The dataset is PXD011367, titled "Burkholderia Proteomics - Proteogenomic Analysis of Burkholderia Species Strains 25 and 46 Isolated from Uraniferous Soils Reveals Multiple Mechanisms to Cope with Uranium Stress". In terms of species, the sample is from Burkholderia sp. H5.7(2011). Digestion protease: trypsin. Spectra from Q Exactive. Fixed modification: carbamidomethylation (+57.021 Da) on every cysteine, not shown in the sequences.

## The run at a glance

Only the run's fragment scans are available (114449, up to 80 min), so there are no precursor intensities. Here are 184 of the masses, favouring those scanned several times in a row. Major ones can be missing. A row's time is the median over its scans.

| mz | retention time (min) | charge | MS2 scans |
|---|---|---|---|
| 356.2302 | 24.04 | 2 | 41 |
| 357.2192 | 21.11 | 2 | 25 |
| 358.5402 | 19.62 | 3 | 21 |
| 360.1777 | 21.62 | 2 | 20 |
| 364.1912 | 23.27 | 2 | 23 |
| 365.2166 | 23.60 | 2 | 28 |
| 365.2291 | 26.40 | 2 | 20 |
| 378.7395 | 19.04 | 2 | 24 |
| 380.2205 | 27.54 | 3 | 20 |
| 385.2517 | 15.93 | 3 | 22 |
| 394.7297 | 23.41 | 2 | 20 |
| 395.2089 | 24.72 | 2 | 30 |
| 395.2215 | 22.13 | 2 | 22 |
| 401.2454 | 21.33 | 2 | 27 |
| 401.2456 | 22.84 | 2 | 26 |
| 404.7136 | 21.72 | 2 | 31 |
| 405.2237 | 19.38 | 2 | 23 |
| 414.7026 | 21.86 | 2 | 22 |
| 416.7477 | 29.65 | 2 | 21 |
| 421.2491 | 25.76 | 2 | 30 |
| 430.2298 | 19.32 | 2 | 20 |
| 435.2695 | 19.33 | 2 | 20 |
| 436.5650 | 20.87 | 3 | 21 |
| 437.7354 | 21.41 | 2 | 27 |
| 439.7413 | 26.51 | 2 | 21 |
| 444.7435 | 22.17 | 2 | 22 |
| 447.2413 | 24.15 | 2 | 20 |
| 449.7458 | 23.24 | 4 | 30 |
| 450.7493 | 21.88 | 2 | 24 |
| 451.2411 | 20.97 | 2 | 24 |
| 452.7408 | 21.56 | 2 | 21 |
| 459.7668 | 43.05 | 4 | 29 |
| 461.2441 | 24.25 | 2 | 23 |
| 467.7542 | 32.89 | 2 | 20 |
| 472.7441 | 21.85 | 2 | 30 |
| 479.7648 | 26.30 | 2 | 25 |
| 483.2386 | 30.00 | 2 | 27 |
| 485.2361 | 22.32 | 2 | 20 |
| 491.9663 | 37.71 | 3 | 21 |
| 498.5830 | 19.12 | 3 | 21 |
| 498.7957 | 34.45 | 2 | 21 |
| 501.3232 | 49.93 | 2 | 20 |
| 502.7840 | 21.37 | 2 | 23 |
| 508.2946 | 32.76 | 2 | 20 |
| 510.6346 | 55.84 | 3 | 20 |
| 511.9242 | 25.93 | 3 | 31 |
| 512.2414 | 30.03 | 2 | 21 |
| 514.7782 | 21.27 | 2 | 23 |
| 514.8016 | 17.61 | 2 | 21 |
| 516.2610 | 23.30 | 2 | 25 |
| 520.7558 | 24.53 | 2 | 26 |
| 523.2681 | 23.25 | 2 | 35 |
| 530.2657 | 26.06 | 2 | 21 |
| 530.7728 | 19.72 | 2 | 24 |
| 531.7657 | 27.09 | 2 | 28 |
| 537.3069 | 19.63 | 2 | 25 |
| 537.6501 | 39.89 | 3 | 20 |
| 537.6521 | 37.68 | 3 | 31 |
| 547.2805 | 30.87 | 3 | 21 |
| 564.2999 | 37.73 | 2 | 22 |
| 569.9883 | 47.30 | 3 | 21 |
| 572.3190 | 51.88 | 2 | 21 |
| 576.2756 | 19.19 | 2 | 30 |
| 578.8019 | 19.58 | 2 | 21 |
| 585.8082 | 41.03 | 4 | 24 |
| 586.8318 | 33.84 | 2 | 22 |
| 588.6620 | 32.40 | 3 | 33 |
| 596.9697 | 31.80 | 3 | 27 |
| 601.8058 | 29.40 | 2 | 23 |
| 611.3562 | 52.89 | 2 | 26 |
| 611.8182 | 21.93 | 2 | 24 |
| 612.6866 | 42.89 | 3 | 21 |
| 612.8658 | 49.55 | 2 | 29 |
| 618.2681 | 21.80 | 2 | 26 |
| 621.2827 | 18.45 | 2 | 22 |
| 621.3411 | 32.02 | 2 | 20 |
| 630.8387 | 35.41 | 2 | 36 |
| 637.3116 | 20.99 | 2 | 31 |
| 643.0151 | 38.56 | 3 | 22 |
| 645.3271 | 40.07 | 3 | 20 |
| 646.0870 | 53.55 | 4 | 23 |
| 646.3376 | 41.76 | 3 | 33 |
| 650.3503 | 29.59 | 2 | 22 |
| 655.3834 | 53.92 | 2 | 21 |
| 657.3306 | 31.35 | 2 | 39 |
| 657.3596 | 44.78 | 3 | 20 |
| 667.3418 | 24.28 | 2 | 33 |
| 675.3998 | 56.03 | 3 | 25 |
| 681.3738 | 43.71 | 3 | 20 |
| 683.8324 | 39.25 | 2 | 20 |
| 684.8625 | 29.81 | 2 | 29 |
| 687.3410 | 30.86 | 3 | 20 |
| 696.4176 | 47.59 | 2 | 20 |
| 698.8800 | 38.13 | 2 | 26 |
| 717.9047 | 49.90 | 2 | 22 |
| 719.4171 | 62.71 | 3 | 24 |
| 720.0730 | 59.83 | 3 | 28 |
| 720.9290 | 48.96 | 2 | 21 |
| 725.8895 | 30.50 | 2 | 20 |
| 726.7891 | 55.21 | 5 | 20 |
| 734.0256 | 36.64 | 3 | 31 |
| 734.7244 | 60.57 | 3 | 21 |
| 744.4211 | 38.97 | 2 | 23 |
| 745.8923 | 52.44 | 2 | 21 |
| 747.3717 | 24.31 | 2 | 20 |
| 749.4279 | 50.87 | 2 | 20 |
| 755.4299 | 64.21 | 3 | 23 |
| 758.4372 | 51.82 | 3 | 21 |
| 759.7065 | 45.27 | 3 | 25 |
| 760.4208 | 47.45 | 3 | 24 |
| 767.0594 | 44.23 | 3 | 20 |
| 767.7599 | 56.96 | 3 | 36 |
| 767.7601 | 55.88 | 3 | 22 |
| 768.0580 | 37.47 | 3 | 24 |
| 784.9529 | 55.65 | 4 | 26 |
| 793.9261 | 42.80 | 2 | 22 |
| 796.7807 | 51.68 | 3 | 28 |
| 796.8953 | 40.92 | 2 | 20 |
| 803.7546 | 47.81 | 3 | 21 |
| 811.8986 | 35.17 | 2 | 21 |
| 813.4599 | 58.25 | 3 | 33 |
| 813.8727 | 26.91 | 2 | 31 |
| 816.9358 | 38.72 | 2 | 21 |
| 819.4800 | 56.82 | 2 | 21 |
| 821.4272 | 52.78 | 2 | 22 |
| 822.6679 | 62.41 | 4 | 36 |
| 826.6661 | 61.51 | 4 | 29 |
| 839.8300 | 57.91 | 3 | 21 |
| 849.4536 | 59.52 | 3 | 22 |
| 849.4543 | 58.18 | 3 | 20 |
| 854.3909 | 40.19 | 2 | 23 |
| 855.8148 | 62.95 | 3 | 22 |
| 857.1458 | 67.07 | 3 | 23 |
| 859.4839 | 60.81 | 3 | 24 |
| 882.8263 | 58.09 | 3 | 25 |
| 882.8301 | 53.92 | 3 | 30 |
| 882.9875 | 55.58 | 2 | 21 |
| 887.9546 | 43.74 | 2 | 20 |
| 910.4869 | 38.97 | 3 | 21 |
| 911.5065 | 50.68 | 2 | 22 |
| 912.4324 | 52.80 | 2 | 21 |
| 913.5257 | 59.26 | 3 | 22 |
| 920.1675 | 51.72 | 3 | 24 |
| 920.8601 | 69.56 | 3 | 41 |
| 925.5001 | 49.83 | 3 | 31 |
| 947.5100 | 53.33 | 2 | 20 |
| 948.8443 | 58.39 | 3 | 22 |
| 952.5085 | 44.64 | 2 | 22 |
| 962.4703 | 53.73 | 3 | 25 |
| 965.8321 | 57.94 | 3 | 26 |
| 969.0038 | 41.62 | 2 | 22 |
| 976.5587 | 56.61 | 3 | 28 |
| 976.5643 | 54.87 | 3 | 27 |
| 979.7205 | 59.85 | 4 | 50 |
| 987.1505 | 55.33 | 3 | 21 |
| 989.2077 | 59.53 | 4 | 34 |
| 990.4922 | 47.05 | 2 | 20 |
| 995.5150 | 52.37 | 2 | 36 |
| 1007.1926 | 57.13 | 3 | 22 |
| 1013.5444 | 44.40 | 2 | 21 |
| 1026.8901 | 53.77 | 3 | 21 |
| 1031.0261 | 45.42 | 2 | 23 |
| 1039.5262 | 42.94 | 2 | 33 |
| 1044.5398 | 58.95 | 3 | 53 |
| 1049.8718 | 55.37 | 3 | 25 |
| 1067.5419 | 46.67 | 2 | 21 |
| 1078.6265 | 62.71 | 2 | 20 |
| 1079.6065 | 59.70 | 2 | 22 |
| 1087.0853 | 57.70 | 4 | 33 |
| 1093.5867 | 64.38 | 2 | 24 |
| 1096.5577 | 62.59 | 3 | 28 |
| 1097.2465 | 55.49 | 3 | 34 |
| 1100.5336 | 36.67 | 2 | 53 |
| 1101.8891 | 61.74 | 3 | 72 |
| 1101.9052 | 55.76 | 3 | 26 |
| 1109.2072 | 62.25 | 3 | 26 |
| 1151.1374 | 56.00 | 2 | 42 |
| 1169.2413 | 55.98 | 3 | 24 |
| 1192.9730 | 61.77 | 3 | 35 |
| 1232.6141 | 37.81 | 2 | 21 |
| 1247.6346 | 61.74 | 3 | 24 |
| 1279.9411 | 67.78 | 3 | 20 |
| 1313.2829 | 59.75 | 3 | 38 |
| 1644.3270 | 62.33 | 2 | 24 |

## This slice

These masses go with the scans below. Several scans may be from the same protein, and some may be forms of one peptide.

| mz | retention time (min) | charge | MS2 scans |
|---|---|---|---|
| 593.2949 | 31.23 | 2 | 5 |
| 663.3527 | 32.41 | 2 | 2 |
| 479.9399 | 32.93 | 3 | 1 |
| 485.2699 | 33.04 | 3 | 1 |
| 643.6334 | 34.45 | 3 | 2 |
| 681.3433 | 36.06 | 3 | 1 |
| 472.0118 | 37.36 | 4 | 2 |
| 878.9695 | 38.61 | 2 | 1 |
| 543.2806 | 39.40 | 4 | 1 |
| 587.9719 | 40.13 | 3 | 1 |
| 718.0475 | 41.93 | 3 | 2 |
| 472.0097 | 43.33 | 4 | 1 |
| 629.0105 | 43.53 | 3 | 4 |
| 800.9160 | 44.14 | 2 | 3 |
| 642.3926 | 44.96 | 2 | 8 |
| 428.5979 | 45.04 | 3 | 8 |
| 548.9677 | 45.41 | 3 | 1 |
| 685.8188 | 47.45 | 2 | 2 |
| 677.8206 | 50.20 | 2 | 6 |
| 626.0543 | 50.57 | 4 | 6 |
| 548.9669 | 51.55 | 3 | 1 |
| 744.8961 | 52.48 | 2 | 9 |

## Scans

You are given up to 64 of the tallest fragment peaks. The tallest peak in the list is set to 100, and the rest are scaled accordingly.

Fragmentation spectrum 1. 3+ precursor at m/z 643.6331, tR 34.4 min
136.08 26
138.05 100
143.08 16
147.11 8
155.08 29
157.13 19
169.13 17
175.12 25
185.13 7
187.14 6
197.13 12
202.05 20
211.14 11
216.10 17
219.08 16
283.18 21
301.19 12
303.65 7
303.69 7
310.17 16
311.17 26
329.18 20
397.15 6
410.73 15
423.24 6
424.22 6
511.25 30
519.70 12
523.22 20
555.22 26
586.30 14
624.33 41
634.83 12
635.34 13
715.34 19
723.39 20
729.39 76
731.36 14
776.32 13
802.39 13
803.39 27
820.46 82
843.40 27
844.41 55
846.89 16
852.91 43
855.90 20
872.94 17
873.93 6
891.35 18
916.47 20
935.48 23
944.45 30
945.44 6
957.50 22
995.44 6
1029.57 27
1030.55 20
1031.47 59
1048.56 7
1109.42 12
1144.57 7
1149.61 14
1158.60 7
Top hit: not identified

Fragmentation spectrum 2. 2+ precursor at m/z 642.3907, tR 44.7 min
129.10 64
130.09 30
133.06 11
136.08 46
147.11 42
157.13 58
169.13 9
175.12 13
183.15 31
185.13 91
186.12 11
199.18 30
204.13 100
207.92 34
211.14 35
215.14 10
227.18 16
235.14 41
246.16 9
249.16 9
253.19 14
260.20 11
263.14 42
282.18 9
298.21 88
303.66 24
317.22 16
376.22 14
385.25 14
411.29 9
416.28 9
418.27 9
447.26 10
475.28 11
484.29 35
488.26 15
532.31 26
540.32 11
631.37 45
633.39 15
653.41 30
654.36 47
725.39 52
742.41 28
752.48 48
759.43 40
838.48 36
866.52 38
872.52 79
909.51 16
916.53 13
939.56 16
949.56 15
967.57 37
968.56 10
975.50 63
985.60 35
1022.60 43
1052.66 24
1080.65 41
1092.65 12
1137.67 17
Top hit: GRLNVLVNTLGK
Match probability: 99%
Protein: 2-oxoglutarate dehydrogenase E1 component (sucA, A0A103QVG9, Burkholderia ubonensis)
Identified fragments: [(147.11, "y1"), (204.13, "y2"), (317.22, "y3"), (418.27, "y4"), (532.31, "y5"), (631.37, "y6"), (540.32, "b5"), (653.41, "b6"), (752.48, "b7"), (866.52, "b8"), (967.57, "b9"), (484.29, "b9++"), (1080.65, "b10"), (1137.67, "b11"), (129.10, "y1-H2O"), (130.09, "y1-NH3"), (186.12, "y2-H2O"), (939.56, "y9-H2O"), (949.56, "b9-H2O"), (475.28, "b9-H2O++"), (1052.66, "a10"), (633.39, "parent-H2O++")]

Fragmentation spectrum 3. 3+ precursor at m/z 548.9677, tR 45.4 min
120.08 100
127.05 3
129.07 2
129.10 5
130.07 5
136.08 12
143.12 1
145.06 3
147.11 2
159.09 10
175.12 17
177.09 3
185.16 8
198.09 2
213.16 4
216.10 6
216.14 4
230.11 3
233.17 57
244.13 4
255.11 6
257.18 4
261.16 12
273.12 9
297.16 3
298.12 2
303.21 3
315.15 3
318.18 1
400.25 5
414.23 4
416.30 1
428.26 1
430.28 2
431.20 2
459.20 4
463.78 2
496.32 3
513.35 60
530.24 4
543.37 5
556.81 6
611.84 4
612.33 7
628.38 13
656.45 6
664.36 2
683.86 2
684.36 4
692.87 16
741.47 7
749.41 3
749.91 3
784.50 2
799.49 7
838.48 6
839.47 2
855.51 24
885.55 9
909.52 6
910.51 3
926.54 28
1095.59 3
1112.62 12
Top hit: FLGSQWANLDPLKR
Match probability: 99%
Protein: 2-oxoglutarate dehydrogenase E1 component (sucA, A0A103QVG9, Burkholderia ubonensis)
Identified fragments: [(175.12, "y1"), (303.21, "y2"), (416.30, "y3"), (513.35, "y4"), (257.18, "y4++"), (628.38, "y5"), (741.47, "y6"), (855.51, "y7"), (428.26, "y7++"), (926.54, "y8"), (463.78, "y8++"), (1112.62, "y9"), (556.81, "y9++"), (664.36, "y11++"), (692.87, "y12++"), (749.41, "y13++"), (261.16, "b2"), (318.18, "b3"), (496.32, "y4-NH3"), (838.48, "y7-NH3"), (909.52, "y8-NH3"), (1095.59, "y9-NH3"), (611.84, "y10-H2O++"), (612.33, "y10-NH3++"), (683.86, "y12-H2O++"), (684.36, "y12-NH3++"), (233.17, "a2"), (127.05, "int GS-H2O"), (145.06, "int GS"), (198.09, "int SQ-H2O"), (216.10, "int SQ"), (255.11, "int GSQ-H2O"), (273.12, "int GSQ"), (315.15, "int QW"), (459.20, "int GSQW"), (120.08, "imm(F)"), (159.09, "imm(W)"), (749.91, "y13++ M+1")]

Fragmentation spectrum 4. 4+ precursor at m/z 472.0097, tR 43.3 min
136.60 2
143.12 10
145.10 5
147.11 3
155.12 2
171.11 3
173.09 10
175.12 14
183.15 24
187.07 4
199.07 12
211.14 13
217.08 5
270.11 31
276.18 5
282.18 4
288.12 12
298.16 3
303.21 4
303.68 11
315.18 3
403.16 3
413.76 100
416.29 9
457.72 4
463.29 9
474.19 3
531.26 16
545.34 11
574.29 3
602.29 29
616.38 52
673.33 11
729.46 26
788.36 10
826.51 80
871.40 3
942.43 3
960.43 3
Top hit: KWTDAADTAVPLAELKR
Match probability: 99%
Protein: 2-oxoglutarate dehydrogenase E1 component (sucA, A0A103QVG9, Burkholderia ubonensis)
Identified fragments: [(175.12, "y1"), (303.21, "y2"), (416.29, "y3"), (545.34, "y4"), (616.38, "y5"), (729.46, "y6"), (826.51, "y7"), (413.76, "y7++"), (276.18, "y7+++"), (463.29, "y8++"), (315.18, "b2"), (531.26, "b4"), (602.29, "b5"), (673.33, "b6"), (788.36, "b7"), (960.43, "b9"), (298.16, "b2-NH3"), (871.40, "b8-H2O"), (942.43, "b9-H2O"), (574.29, "a5"), (143.12, "int AV-CO"), (145.10, "int TA-CO"), (171.11, "int AV"), (173.09, "int TA"), (183.15, "int PL-CO"), (187.07, "int DA"), (199.07, "int TD-H2O"), (211.14, "int PL"), (217.08, "int TD"), (270.11, "int TDA-H2O"), (282.18, "int PLA"), (288.12, "int TDA"), (403.16, "int WTD")]

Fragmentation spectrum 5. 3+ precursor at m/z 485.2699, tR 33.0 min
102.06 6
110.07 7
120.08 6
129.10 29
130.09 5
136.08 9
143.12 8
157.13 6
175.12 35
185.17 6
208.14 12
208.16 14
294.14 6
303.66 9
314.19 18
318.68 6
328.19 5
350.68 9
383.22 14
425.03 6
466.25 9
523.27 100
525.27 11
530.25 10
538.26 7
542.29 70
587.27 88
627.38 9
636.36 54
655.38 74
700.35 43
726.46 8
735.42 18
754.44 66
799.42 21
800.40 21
Top hit: KGVQEIVIGM(ox)AHR
Match probability: 99%
Protein: 2-oxoglutarate dehydrogenase E1 component (sucA, A0A103QVG9, Burkholderia ubonensis)
Identified fragments: [(175.12, "y1"), (383.22, "y3"), (530.25, "y4"), (587.27, "y5"), (294.14, "y5++"), (700.35, "y6"), (350.68, "y6++"), (799.42, "y7"), (542.29, "b5"), (655.38, "b6"), (328.19, "b6++"), (754.44, "b7"), (466.25, "y4-CH4SO"), (523.27, "y5-CH4SO"), (636.36, "y6-CH4SO"), (318.68, "y6-CH4SO++"), (735.42, "y7-CH4SO"), (627.38, "a6"), (102.06, "imm(E)"), (110.07, "imm(H)")]

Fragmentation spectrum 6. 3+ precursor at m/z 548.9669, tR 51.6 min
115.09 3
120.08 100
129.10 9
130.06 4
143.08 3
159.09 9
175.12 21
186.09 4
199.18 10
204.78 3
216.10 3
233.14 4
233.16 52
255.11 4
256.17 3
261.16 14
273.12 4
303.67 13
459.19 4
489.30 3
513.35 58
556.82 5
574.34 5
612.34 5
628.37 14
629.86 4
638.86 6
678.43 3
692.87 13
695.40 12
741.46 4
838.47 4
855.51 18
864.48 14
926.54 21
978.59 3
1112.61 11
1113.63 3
The same precursor as scan 3, but 6 min later. Recurring here: scan 3's y4, y5, y6, y7, y8, y9, y9++ and y12++.
Top hit: FLGSQWANLDPLKR
Match probability: 99%
Protein: 2-oxoglutarate dehydrogenase E1 component (sucA, A0A103QVG9, Burkholderia ubonensis)
Identified fragments: [(175.12, "y1"), (513.35, "y4"), (628.37, "y5"), (741.46, "y6"), (855.51, "y7"), (926.54, "y8"), (1112.61, "y9"), (556.82, "y9++"), (692.87, "y12++"), (261.16, "b2"), (838.47, "y7-NH3"), (612.34, "y10-NH3++"), (233.16, "a2"), (186.09, "int AN"), (216.10, "int SQ"), (255.11, "int GSQ-H2O"), (273.12, "int GSQ"), (120.08, "imm(F)"), (159.09, "imm(W)")]

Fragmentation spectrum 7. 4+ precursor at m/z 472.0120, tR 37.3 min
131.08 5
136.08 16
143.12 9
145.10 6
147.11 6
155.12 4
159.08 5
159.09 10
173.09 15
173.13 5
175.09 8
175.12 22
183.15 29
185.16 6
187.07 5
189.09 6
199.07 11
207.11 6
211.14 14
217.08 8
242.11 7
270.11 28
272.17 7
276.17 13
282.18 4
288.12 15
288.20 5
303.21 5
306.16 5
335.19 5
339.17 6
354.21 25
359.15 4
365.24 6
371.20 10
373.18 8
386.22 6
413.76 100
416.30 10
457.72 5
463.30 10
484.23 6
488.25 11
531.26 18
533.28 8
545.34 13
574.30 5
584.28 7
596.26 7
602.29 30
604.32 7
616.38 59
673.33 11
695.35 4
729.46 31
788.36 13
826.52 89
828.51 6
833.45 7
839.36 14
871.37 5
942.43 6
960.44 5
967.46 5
Same precursor as scan 4, but 6 min earlier. Recurring here: that scan's y2, y3, y4, y5, y6, y7, y7++ and y8++.
Top hit: KWTDAADTAVPLAELKR
Match probability: 99%
Protein: 2-oxoglutarate dehydrogenase E1 component (sucA, A0A103QVG9, Burkholderia ubonensis)
Identified fragments: [(175.12, "y1"), (303.21, "y2"), (416.30, "y3"), (545.34, "y4"), (616.38, "y5"), (729.46, "y6"), (365.24, "y6++"), (826.52, "y7"), (413.76, "y7++"), (463.30, "y8++"), (531.26, "b4"), (602.29, "b5"), (673.33, "b6"), (788.36, "b7"), (960.44, "b9"), (584.28, "b5-H2O"), (942.43, "b9-H2O"), (574.30, "a5"), (145.10, "int TA-CO"), (159.08, "int DA-CO"), (173.09, "int TA"), (183.15, "int PL-CO"), (187.07, "int DA"), (189.09, "int TD-CO"), (199.07, "int TD-H2O"), (211.14, "int PL"), (217.08, "int TD"), (270.11, "int TDA-H2O"), (282.18, "int PLA"), (288.12, "int TDA"), (159.09, "imm(W)")]

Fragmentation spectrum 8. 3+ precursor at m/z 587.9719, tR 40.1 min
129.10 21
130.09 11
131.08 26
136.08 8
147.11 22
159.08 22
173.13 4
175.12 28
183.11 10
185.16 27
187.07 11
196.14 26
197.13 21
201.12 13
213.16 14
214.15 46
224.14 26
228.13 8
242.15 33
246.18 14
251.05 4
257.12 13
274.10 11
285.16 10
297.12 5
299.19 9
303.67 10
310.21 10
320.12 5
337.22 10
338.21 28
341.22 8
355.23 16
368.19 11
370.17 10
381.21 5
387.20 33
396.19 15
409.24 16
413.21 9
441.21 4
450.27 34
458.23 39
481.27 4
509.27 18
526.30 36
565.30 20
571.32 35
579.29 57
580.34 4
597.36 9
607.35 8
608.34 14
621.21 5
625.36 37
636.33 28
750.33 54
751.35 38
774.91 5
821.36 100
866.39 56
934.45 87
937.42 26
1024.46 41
Top hit: LVQQGVISADDADGFVK
Match probability: 99%
Protein: 2-oxoglutarate dehydrogenase E1 component (sucA, A0A103QVG9, Burkholderia ubonensis)
Identified fragments: [(147.11, "y1"), (246.18, "y2"), (197.13, "y3++"), (450.27, "y4"), (565.30, "y5"), (636.33, "y6"), (751.35, "y7"), (866.39, "y8"), (937.42, "y9"), (1024.46, "y10"), (213.16, "b2"), (341.22, "b3"), (526.30, "b5"), (625.36, "b6"), (129.10, "y1-H2O"), (130.09, "y1-NH3"), (509.27, "b5-NH3"), (607.35, "b6-H2O"), (608.34, "b6-NH3"), (185.16, "a2"), (274.10, "int SAD"), (285.16, "int QGV"), (320.12, "int DGF"), (413.21, "int VQQG")]

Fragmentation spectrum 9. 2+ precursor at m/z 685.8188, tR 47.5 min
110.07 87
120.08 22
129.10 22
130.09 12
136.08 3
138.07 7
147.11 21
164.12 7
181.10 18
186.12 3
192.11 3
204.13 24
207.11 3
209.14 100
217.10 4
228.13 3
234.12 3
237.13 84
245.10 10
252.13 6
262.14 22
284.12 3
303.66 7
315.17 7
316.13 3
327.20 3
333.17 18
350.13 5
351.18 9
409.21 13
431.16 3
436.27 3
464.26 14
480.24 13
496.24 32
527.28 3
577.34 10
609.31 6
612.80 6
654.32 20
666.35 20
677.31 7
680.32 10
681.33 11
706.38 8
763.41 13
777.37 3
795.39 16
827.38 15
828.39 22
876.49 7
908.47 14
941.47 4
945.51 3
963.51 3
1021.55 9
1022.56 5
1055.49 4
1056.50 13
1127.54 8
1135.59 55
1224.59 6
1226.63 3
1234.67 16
Top hit: M(ox)PADLFAEFEGK
Match probability: 99%
Protein: 2-oxoglutarate dehydrogenase E1 component (sucA, A0A103QVG9, Burkholderia ubonensis)
Identified fragments: [(147.11, "y1"), (204.13, "y2"), (480.24, "y4"), (680.32, "y6"), (827.38, "y7"), (245.10, "b2"), (316.13, "b3"), (431.16, "b4"), (129.10, "y1-H2O"), (130.09, "y1-NH3"), (186.12, "y2-H2O"), (315.17, "y3-H2O"), (181.10, "b2-CH4SO"), (252.13, "b3-CH4SO"), (217.10, "a2"), (120.08, "imm(F)")]

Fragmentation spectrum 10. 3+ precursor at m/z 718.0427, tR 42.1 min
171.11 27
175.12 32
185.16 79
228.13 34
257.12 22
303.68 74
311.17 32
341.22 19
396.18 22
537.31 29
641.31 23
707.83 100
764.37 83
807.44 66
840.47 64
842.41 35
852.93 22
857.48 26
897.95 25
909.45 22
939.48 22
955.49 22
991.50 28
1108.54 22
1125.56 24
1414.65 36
Against scan 8, this peptide measures about 390.21 Da heavier. Recurring here: scan 8's b3. Shifted by that mass: that scan's y1 to 537.31 (y4 here), y4 to 840.47 (y7 here), y5 to 955.49 (y8 here), y10 to 1414.65 (y13 here).
Top hit: LVQQGVISADDADGFVKAYR
Match probability: 90%
Protein: 2-oxoglutarate dehydrogenase E1 component (sucA, A0A103QVG9, Burkholderia ubonensis)
Identified fragments: [(175.12, "y1"), (537.31, "y4"), (840.47, "y7"), (955.49, "y8"), (1414.65, "y13"), (707.83, "y13++"), (764.37, "y14++"), (842.41, "y16++"), (341.22, "b3"), (185.16, "a2"), (228.13, "int VQ"), (257.12, "int QQ")]

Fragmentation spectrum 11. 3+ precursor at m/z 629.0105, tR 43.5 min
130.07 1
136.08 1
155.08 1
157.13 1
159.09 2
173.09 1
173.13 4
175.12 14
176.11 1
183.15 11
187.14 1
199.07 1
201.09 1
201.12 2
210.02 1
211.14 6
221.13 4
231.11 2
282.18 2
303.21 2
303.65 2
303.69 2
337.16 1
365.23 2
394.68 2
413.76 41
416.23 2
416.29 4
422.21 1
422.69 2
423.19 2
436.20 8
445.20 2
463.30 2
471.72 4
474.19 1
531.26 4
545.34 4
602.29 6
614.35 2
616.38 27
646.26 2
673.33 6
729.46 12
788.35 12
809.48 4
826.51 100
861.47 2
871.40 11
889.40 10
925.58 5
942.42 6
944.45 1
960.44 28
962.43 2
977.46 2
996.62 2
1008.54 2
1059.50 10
The same neutral mass as scan 4, in a different charge state and at about the same time. The peaks in common include that scan's y2, y3, y4, y5, y6, y7, y7++ and y8++.
Top hit: KWTDAADTAVPLAELKR
Match probability: 99%
Protein: 2-oxoglutarate dehydrogenase E1 component (sucA, A0A103QVG9, Burkholderia ubonensis)
Identified fragments: [(175.12, "y1"), (303.21, "y2"), (416.29, "y3"), (545.34, "y4"), (616.38, "y5"), (729.46, "y6"), (365.23, "y6++"), (826.51, "y7"), (413.76, "y7++"), (925.58, "y8"), (463.30, "y8++"), (996.62, "y9"), (416.23, "b3"), (531.26, "b4"), (602.29, "b5"), (673.33, "b6"), (788.35, "b7"), (394.68, "b7++"), (889.40, "b8"), (445.20, "b8++"), (960.44, "b9"), (1059.50, "b10"), (809.48, "y7-NH3"), (871.40, "b8-H2O"), (436.20, "b8-H2O++"), (942.42, "b9-H2O"), (471.72, "b9-H2O++"), (155.08, "int TA-H2O"), (173.09, "int TA"), (183.15, "int PL-CO"), (201.09, "int AE"), (211.14, "int PL"), (282.18, "int PLA"), (159.09, "imm(W)")]

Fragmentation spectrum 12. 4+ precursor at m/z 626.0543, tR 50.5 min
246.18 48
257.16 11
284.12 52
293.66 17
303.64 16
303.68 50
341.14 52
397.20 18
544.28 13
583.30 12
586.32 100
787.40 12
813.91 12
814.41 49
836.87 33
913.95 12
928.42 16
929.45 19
Top hit: MPADLFAEFEGKHVDDLPAGDVK
Match probability: 90%
Protein: 2-oxoglutarate dehydrogenase E1 component (sucA, A0A103QVG9, Burkholderia ubonensis)
Identified fragments: [(246.18, "y2"), (586.32, "y6"), (293.66, "y6++"), (929.45, "y9"), (583.30, "y11++"), (813.91, "y15++"), (913.95, "y17++"), (284.12, "int PAD"), (341.14, "int PAGD"), (397.20, "int PADL"), (544.28, "int PADLF")]

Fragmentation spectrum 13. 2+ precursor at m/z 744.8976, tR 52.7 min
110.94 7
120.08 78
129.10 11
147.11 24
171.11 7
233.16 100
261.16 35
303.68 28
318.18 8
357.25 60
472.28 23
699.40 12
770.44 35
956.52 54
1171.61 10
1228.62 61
Compared with scan 6, the neutral mass is about 156.10 Da lighter. The peaks in common include scan 6's b2. Moved by the same mass: scan 6's y4 to 357.25 (y3 here), y5 to 472.28 (y4 here), y7 to 699.40 (y6 here), y8 to 770.44 (y7 here), y9 to 956.52 (y8 here).
Top hit: FLGSQWANLDPLK
Match probability: 99%
Protein: 2-oxoglutarate dehydrogenase E1 component (sucA, A0A103QVG9, Burkholderia ubonensis)
Identified fragments: [(147.11, "y1"), (357.25, "y3"), (472.28, "y4"), (699.40, "y6"), (770.44, "y7"), (956.52, "y8"), (1171.61, "y10"), (1228.62, "y11"), (261.16, "b2"), (318.18, "b3"), (129.10, "y1-H2O"), (233.16, "a2"), (171.11, "int LG"), (120.08, "imm(F)")]

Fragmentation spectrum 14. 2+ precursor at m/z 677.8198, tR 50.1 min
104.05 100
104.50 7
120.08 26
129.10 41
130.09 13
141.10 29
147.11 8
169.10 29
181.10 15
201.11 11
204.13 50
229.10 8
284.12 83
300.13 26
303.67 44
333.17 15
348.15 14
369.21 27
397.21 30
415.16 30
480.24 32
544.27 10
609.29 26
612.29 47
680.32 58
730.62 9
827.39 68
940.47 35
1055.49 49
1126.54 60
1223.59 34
Compared with scan 9, this peptide measures about 16.00 Da lighter. Shared peaks include scan 9's y1, y2, y4, y6 and y7. Shifted by that mass: that scan's b2 to 229.10, b3 to 300.13, b4 to 415.16.
Top hit: MPADLFAEFEGK
Match probability: 99%
Protein: 2-oxoglutarate dehydrogenase E1 component (sucA, A0A103QVG9, Burkholderia ubonensis)
Identified fragments: [(147.11, "y1"), (204.13, "y2"), (333.17, "y3"), (480.24, "y4"), (609.29, "y5"), (680.32, "y6"), (827.39, "y7"), (940.47, "y8"), (1055.49, "y9"), (1126.54, "y10"), (1223.59, "y11"), (612.29, "y11++"), (229.10, "b2"), (300.13, "b3"), (415.16, "b4"), (129.10, "y1-H2O"), (130.09, "y1-NH3"), (201.11, "a2"), (141.10, "int PA-CO"), (169.10, "int PA"), (284.12, "int PAD"), (348.15, "int FAE"), (397.21, "int PADL"), (544.27, "int PADLF"), (104.05, "imm(M)"), (120.08, "imm(F)")]

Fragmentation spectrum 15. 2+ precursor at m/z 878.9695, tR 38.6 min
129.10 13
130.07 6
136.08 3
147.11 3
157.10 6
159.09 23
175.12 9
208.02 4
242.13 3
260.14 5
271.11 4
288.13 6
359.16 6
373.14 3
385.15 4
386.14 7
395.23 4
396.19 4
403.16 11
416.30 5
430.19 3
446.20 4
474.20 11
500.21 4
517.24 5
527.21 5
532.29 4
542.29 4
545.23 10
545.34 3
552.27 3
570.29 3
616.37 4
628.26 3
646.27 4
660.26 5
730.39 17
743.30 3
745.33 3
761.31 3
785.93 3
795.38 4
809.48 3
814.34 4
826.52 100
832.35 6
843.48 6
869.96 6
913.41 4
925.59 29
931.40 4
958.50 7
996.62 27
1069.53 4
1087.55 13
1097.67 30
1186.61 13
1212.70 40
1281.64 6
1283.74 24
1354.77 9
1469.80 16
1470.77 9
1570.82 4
Relative to scan 11, this peptide measures about 128.09 Da lighter. Shared peaks include scan 11's y1, y3, y4, y5, y7, y8 and y9. Shifted by that mass: scan 11's b4 to 403.16 (b3 here), b5 to 474.20 (b4 here), b6 to 545.23 (b5 here), b7 to 660.26 (b6 here), b8 to 761.31 (b7 here).
Top hit: WTDAADTAVPLAELKR
Match probability: 99%
Protein: 2-oxoglutarate dehydrogenase E1 component (sucA, A0A103QVG9, Burkholderia ubonensis)
Identified fragments: [(175.12, "y1"), (416.30, "y3"), (545.34, "y4"), (616.37, "y5"), (826.52, "y7"), (925.59, "y8"), (996.62, "y9"), (1097.67, "y10"), (1212.70, "y11"), (1283.74, "y12"), (1354.77, "y13"), (1469.80, "y14"), (785.93, "y15++"), (288.13, "b2"), (403.16, "b3"), (474.20, "b4"), (545.23, "b5"), (660.26, "b6"), (761.31, "b7"), (832.35, "b8"), (931.40, "b9"), (809.48, "y7-NH3"), (385.15, "b3-H2O"), (743.30, "b7-H2O"), (814.34, "b8-H2O"), (913.41, "b9-H2O"), (260.14, "a2"), (446.20, "a4"), (869.96, "parent-H2O++"), (359.16, "int TDAA"), (373.14, "int DAAD"), (159.09, "imm(W)")]
Looks chimeric with: GVEGGGLVEDLPTHTFK, 2+, precursor 878.45. Ions: y1 147.11, b2 157.10, y3 395.23, y4 532.29, b7 570.29, y6 730.39, y7 843.48, y8 958.50, y9 1087.55, y10 1186.61, y14 1470.77

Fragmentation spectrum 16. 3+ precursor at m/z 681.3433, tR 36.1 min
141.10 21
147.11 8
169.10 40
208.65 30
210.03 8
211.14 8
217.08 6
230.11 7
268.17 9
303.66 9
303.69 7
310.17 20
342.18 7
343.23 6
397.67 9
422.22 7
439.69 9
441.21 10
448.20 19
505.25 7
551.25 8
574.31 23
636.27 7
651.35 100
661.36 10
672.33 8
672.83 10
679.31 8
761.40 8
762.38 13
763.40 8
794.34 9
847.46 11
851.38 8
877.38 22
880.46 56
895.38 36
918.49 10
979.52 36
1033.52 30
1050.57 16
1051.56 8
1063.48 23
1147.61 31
Top hit: LGHNEQDTPAVTQPLMYK
Match probability: 99%
Protein: 2-oxoglutarate dehydrogenase E1 component (sucA, A0A103QVG9, Burkholderia ubonensis)
Identified fragments: [(147.11, "y1"), (310.17, "y2"), (441.21, "y3"), (651.35, "y5"), (880.46, "y7"), (979.52, "y8"), (1050.57, "y9"), (1147.61, "y10"), (574.31, "y10++"), (422.22, "b4"), (551.25, "b5"), (679.31, "b6"), (794.34, "b7"), (397.67, "b7++"), (895.38, "b8"), (448.20, "b8++"), (1063.48, "b10"), (762.38, "y6-NH3"), (1033.52, "y9-NH3"), (877.38, "b8-H2O"), (439.69, "b8-NH3++"), (141.10, "int PA-CO"), (169.10, "int PA"), (211.14, "int PL"), (217.08, "int DT"), (230.11, "int TQ"), (268.17, "int PAV"), (342.18, "int PLM"), (505.25, "int PLMY")]

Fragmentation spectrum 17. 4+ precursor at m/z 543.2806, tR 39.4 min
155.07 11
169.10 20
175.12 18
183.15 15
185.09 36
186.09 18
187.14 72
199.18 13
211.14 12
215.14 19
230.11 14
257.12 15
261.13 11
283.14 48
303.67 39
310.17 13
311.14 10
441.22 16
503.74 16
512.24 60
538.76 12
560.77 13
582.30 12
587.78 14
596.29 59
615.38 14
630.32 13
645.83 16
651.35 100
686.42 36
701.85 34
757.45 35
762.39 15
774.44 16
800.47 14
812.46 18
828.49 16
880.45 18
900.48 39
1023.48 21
Compared with scan 16, this peptide measures about 128.09 Da heavier. Recurring here: scan 16's y2, y3, y5 and y7. Shifted by that mass, divided by the ion's charge: scan 16's b8 to 1023.48 (b9 here), b8++ to 512.24 (b9++ here).
Top hit: KLGHNEQDTPAVTQPLMYK
Match probability: 90%
Protein: 2-oxoglutarate dehydrogenase E1 component (sucA, A0A103QVG9, Burkholderia ubonensis)
Identified fragments: [(310.17, "y2"), (441.22, "y3"), (651.35, "y5"), (880.45, "y7"), (1023.48, "b9"), (512.24, "b9++"), (560.77, "b10++"), (596.29, "b11++"), (645.83, "b12++"), (762.39, "y6-NH3"), (503.74, "b9-NH3++"), (587.78, "b11-NH3++")]

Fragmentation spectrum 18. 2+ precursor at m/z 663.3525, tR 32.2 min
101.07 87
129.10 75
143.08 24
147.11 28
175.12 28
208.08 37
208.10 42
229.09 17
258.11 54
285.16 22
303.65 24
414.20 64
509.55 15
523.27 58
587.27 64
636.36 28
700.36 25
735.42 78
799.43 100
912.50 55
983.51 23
Against scan 5, the neutral mass is about 128.10 Da lighter. Shared peaks include that scan's y1, y5 and y6. Moved by the same mass: that scan's b5 to 414.20 (b4 here).
Top hit: GVQEIVIGM(ox)AHR
Match probability: 99%
Protein: 2-oxoglutarate dehydrogenase E1 component (sucA, A0A103QVG9, Burkholderia ubonensis)
Identified fragments: [(175.12, "y1"), (587.27, "y5"), (700.36, "y6"), (912.50, "y8"), (285.16, "b3"), (414.20, "b4"), (523.27, "y5-CH4SO"), (636.36, "y6-CH4SO"), (129.10, "a2"), (258.11, "int QE"), (101.07, "imm(Q)")]

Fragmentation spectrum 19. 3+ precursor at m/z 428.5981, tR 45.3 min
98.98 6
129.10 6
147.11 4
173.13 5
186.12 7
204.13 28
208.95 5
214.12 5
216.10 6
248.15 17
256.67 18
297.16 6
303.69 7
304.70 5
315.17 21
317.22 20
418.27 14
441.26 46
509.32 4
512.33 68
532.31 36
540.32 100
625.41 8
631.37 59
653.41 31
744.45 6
The same neutral mass as scan 2, in a different charge state. The peaks in common include that scan's b5, b6, y1, y2, y3, y4, y5 and y6.
Top hit: GRLNVLVNTLGK
Match probability: 99%
Protein: 2-oxoglutarate dehydrogenase E1 component (sucA, A0A103QVG9, Burkholderia ubonensis)
Identified fragments: [(147.11, "y1"), (204.13, "y2"), (317.22, "y3"), (418.27, "y4"), (532.31, "y5"), (631.37, "y6"), (441.26, "b4"), (540.32, "b5"), (653.41, "b6"), (129.10, "y1-H2O"), (186.12, "y2-H2O"), (512.33, "a5"), (625.41, "a6"), (214.12, "int NV"), (216.10, "int NT"), (297.16, "int VNT-H2O"), (315.17, "int VNT")]

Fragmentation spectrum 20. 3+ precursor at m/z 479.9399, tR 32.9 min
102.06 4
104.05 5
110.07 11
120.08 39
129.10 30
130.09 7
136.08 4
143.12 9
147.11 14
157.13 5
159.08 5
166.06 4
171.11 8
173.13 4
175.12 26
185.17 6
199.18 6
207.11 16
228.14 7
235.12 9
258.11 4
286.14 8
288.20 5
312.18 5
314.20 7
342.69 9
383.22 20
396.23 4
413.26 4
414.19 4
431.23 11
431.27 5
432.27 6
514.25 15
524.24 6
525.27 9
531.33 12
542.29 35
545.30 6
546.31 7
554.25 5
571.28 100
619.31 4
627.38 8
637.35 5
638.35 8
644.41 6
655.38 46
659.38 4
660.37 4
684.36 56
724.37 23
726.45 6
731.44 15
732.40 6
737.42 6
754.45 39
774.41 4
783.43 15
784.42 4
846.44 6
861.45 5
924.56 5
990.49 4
Against scan 5, the neutral mass is about 15.99 Da lighter. Shared peaks include that scan's b5, b6, b7, y1 and y3. Shifted by that mass, divided by the ion's charge: that scan's y4 to 514.25, y5 to 571.28, y5++ to 286.14, y6 to 684.36, y6++ to 342.69.
Top hit: KGVQEIVIGMAHR
Match probability: 99%
Protein: 2-oxoglutarate dehydrogenase E1 component (sucA, A0A103QVG9, Burkholderia ubonensis)
Identified fragments: [(175.12, "y1"), (312.18, "y2"), (383.22, "y3"), (514.25, "y4"), (571.28, "y5"), (286.14, "y5++"), (684.36, "y6"), (342.69, "y6++"), (783.43, "y7"), (413.26, "b4"), (542.29, "b5"), (655.38, "b6"), (754.45, "b7"), (924.56, "b9"), (554.25, "y5-NH3"), (396.23, "b4-NH3"), (525.27, "b5-NH3"), (638.35, "b6-NH3"), (737.42, "b7-NH3"), (627.38, "a6"), (726.45, "a7"), (143.12, "int IG-CO"), (171.11, "int IG"), (228.14, "int VQ"), (258.11, "int QE"), (102.06, "imm(E)"), (104.05, "imm(M)"), (110.07, "imm(H)")]

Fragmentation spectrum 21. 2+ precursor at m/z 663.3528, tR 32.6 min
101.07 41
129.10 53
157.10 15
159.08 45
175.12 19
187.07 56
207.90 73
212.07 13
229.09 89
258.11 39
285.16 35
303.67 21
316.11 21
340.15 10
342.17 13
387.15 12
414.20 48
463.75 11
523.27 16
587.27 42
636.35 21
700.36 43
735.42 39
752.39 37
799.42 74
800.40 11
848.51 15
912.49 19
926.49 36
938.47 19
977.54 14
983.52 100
Same precursor as scan 18 and at about the same time. Shared peaks include scan 18's b3, b4, y1, y5, y6 and y8.
Top hit: GVQEIVIGM(ox)AHR
Match probability: 99%
Protein: 2-oxoglutarate dehydrogenase E1 component (sucA, A0A103QVG9, Burkholderia ubonensis)
Identified fragments: [(175.12, "y1"), (587.27, "y5"), (700.36, "y6"), (799.42, "y7"), (912.49, "y8"), (157.10, "b2"), (285.16, "b3"), (414.20, "b4"), (523.27, "y5-CH4SO"), (636.35, "y6-CH4SO"), (342.17, "y6-NH3++"), (735.42, "y7-CH4SO"), (848.51, "y8-CH4SO"), (977.54, "y9-CH4SO"), (129.10, "a2"), (101.07, "imm(Q)")]

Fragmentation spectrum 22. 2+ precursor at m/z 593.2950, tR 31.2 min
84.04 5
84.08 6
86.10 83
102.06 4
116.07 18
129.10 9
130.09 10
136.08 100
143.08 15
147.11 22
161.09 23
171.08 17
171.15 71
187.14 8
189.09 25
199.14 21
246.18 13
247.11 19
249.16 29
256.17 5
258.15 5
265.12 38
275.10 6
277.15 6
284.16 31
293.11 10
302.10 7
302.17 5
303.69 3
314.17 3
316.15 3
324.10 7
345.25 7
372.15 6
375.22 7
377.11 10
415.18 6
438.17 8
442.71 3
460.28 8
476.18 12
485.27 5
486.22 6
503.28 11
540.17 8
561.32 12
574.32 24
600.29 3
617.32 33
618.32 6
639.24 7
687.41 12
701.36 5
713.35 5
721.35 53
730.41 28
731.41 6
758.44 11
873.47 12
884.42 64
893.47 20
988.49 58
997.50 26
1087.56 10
Top hit: STLYCTDVVK
Match probability: 99%
Protein: 2-oxoglutarate dehydrogenase E1 component (sucA, A0A103QVG9, Burkholderia ubonensis)
Identified fragments: [(147.11, "y1"), (246.18, "y2"), (345.25, "y3"), (460.28, "y4"), (561.32, "y5"), (721.35, "y6"), (884.42, "y7"), (442.71, "y7++"), (997.50, "y8"), (189.09, "b2"), (302.17, "b3"), (129.10, "y1-H2O"), (130.09, "y1-NH3"), (171.08, "b2-H2O"), (284.16, "b3-H2O"), (161.09, "a2"), (249.16, "int LY-CO"), (277.15, "int LY"), (316.15, "int TDV"), (324.10, "int YC"), (377.11, "int CTD"), (476.18, "int CTDV"), (540.17, "int YCTD"), (84.08, "imm(K-NH3)"), (86.10, "imm(L/I)"), (136.08, "imm(Y)")]
Looks chimeric with: VVDDAIAQVEK, 2+, precursor 593.82. Ions: b2 199.14, b3 314.17, y3 375.22, y4 503.28, y5 574.32, y6 687.41, y7 758.44, y8 873.47, y9 988.49, y10 1087.56

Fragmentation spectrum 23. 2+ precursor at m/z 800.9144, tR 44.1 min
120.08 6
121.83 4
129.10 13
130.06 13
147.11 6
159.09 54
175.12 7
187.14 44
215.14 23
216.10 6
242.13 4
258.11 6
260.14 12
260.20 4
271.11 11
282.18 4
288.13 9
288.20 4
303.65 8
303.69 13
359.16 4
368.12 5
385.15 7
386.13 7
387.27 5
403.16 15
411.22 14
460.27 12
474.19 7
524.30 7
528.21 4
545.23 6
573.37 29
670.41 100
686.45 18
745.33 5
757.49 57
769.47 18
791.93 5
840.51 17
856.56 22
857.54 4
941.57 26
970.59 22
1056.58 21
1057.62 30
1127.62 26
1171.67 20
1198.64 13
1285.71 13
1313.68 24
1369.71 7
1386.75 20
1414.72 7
Compared with scan 15, this peptide measures about 156.11 Da lighter. Shared peaks include that scan's b2, b3, b4 and b5. Moved by the same mass: that scan's y3 to 260.20 (y2 here), y5 to 460.27 (y4 here), y7 to 670.41 (y6 here), y8 to 769.47 (y7 here), y9 to 840.51 (y8 here).
Top hit: WTDAADTAVPLAELK
Match probability: 99%
Protein: 2-oxoglutarate dehydrogenase E1 component (sucA, A0A103QVG9, Burkholderia ubonensis)
Identified fragments: [(147.11, "y1"), (260.20, "y2"), (460.27, "y4"), (573.37, "y5"), (670.41, "y6"), (769.47, "y7"), (840.51, "y8"), (941.57, "y9"), (1056.58, "y10"), (1127.62, "y11"), (1198.64, "y12"), (1313.68, "y13"), (1414.72, "y14"), (288.13, "b2"), (403.16, "b3"), (474.19, "b4"), (545.23, "b5"), (129.10, "y1-H2O"), (385.15, "b3-H2O"), (260.14, "a2"), (258.11, "int DAA"), (359.16, "int TDAA"), (411.22, "int PLAE"), (524.30, "int PLAEL"), (159.09, "imm(W)")]

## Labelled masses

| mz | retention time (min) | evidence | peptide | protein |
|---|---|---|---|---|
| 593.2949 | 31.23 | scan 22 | STLYCTDVVK | sucA |
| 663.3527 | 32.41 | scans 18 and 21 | GVQEIVIGM(ox)AHR | sucA |
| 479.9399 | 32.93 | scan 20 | KGVQEIVIGMAHR | sucA |
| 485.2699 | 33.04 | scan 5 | KGVQEIVIGM(ox)AHR | sucA |
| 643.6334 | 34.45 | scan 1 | unknown | - |
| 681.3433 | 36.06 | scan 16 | LGHNEQDTPAVTQPLMYK | sucA |
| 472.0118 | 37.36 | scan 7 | KWTDAADTAVPLAELKR | sucA |
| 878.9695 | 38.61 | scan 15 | WTDAADTAVPLAELKR | sucA |
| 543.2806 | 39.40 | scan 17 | KLGHNEQDTPAVTQPLMYK | sucA |
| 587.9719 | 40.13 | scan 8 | LVQQGVISADDADGFVK | sucA |
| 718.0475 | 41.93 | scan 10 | LVQQGVISADDADGFVKAYR | sucA |
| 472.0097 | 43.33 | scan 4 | KWTDAADTAVPLAELKR | sucA |
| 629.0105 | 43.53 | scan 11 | KWTDAADTAVPLAELKR | sucA |
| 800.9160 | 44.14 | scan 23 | WTDAADTAVPLAELK | sucA |
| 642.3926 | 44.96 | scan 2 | GRLNVLVNTLGK | sucA |
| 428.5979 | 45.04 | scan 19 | GRLNVLVNTLGK | sucA |
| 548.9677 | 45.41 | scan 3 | FLGSQWANLDPLKR | sucA |
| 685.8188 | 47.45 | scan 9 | M(ox)PADLFAEFEGK | sucA |
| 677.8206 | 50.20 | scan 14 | MPADLFAEFEGK | sucA |
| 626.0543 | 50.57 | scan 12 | MPADLFAEFEGKHVDDLPAGDVK | sucA |
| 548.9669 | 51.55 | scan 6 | FLGSQWANLDPLKR | sucA |
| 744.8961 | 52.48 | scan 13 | FLGSQWANLDPLK | sucA |

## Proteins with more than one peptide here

- Scans 2, 3, 4, 5, 6, 7, 8, 9, 10, 11, 12, 13, 14, 15, 16, 17, 18, 19, 20, 21, 22 and 23: 15 peptides of 2-oxoglutarate dehydrogenase E1 component (sucA, A0A103QVG9, Burkholderia ubonensis). These scans cover residues 106-119, 256-303, 411-420, 464-482, 498-517 and 549-565 of its 954 residues.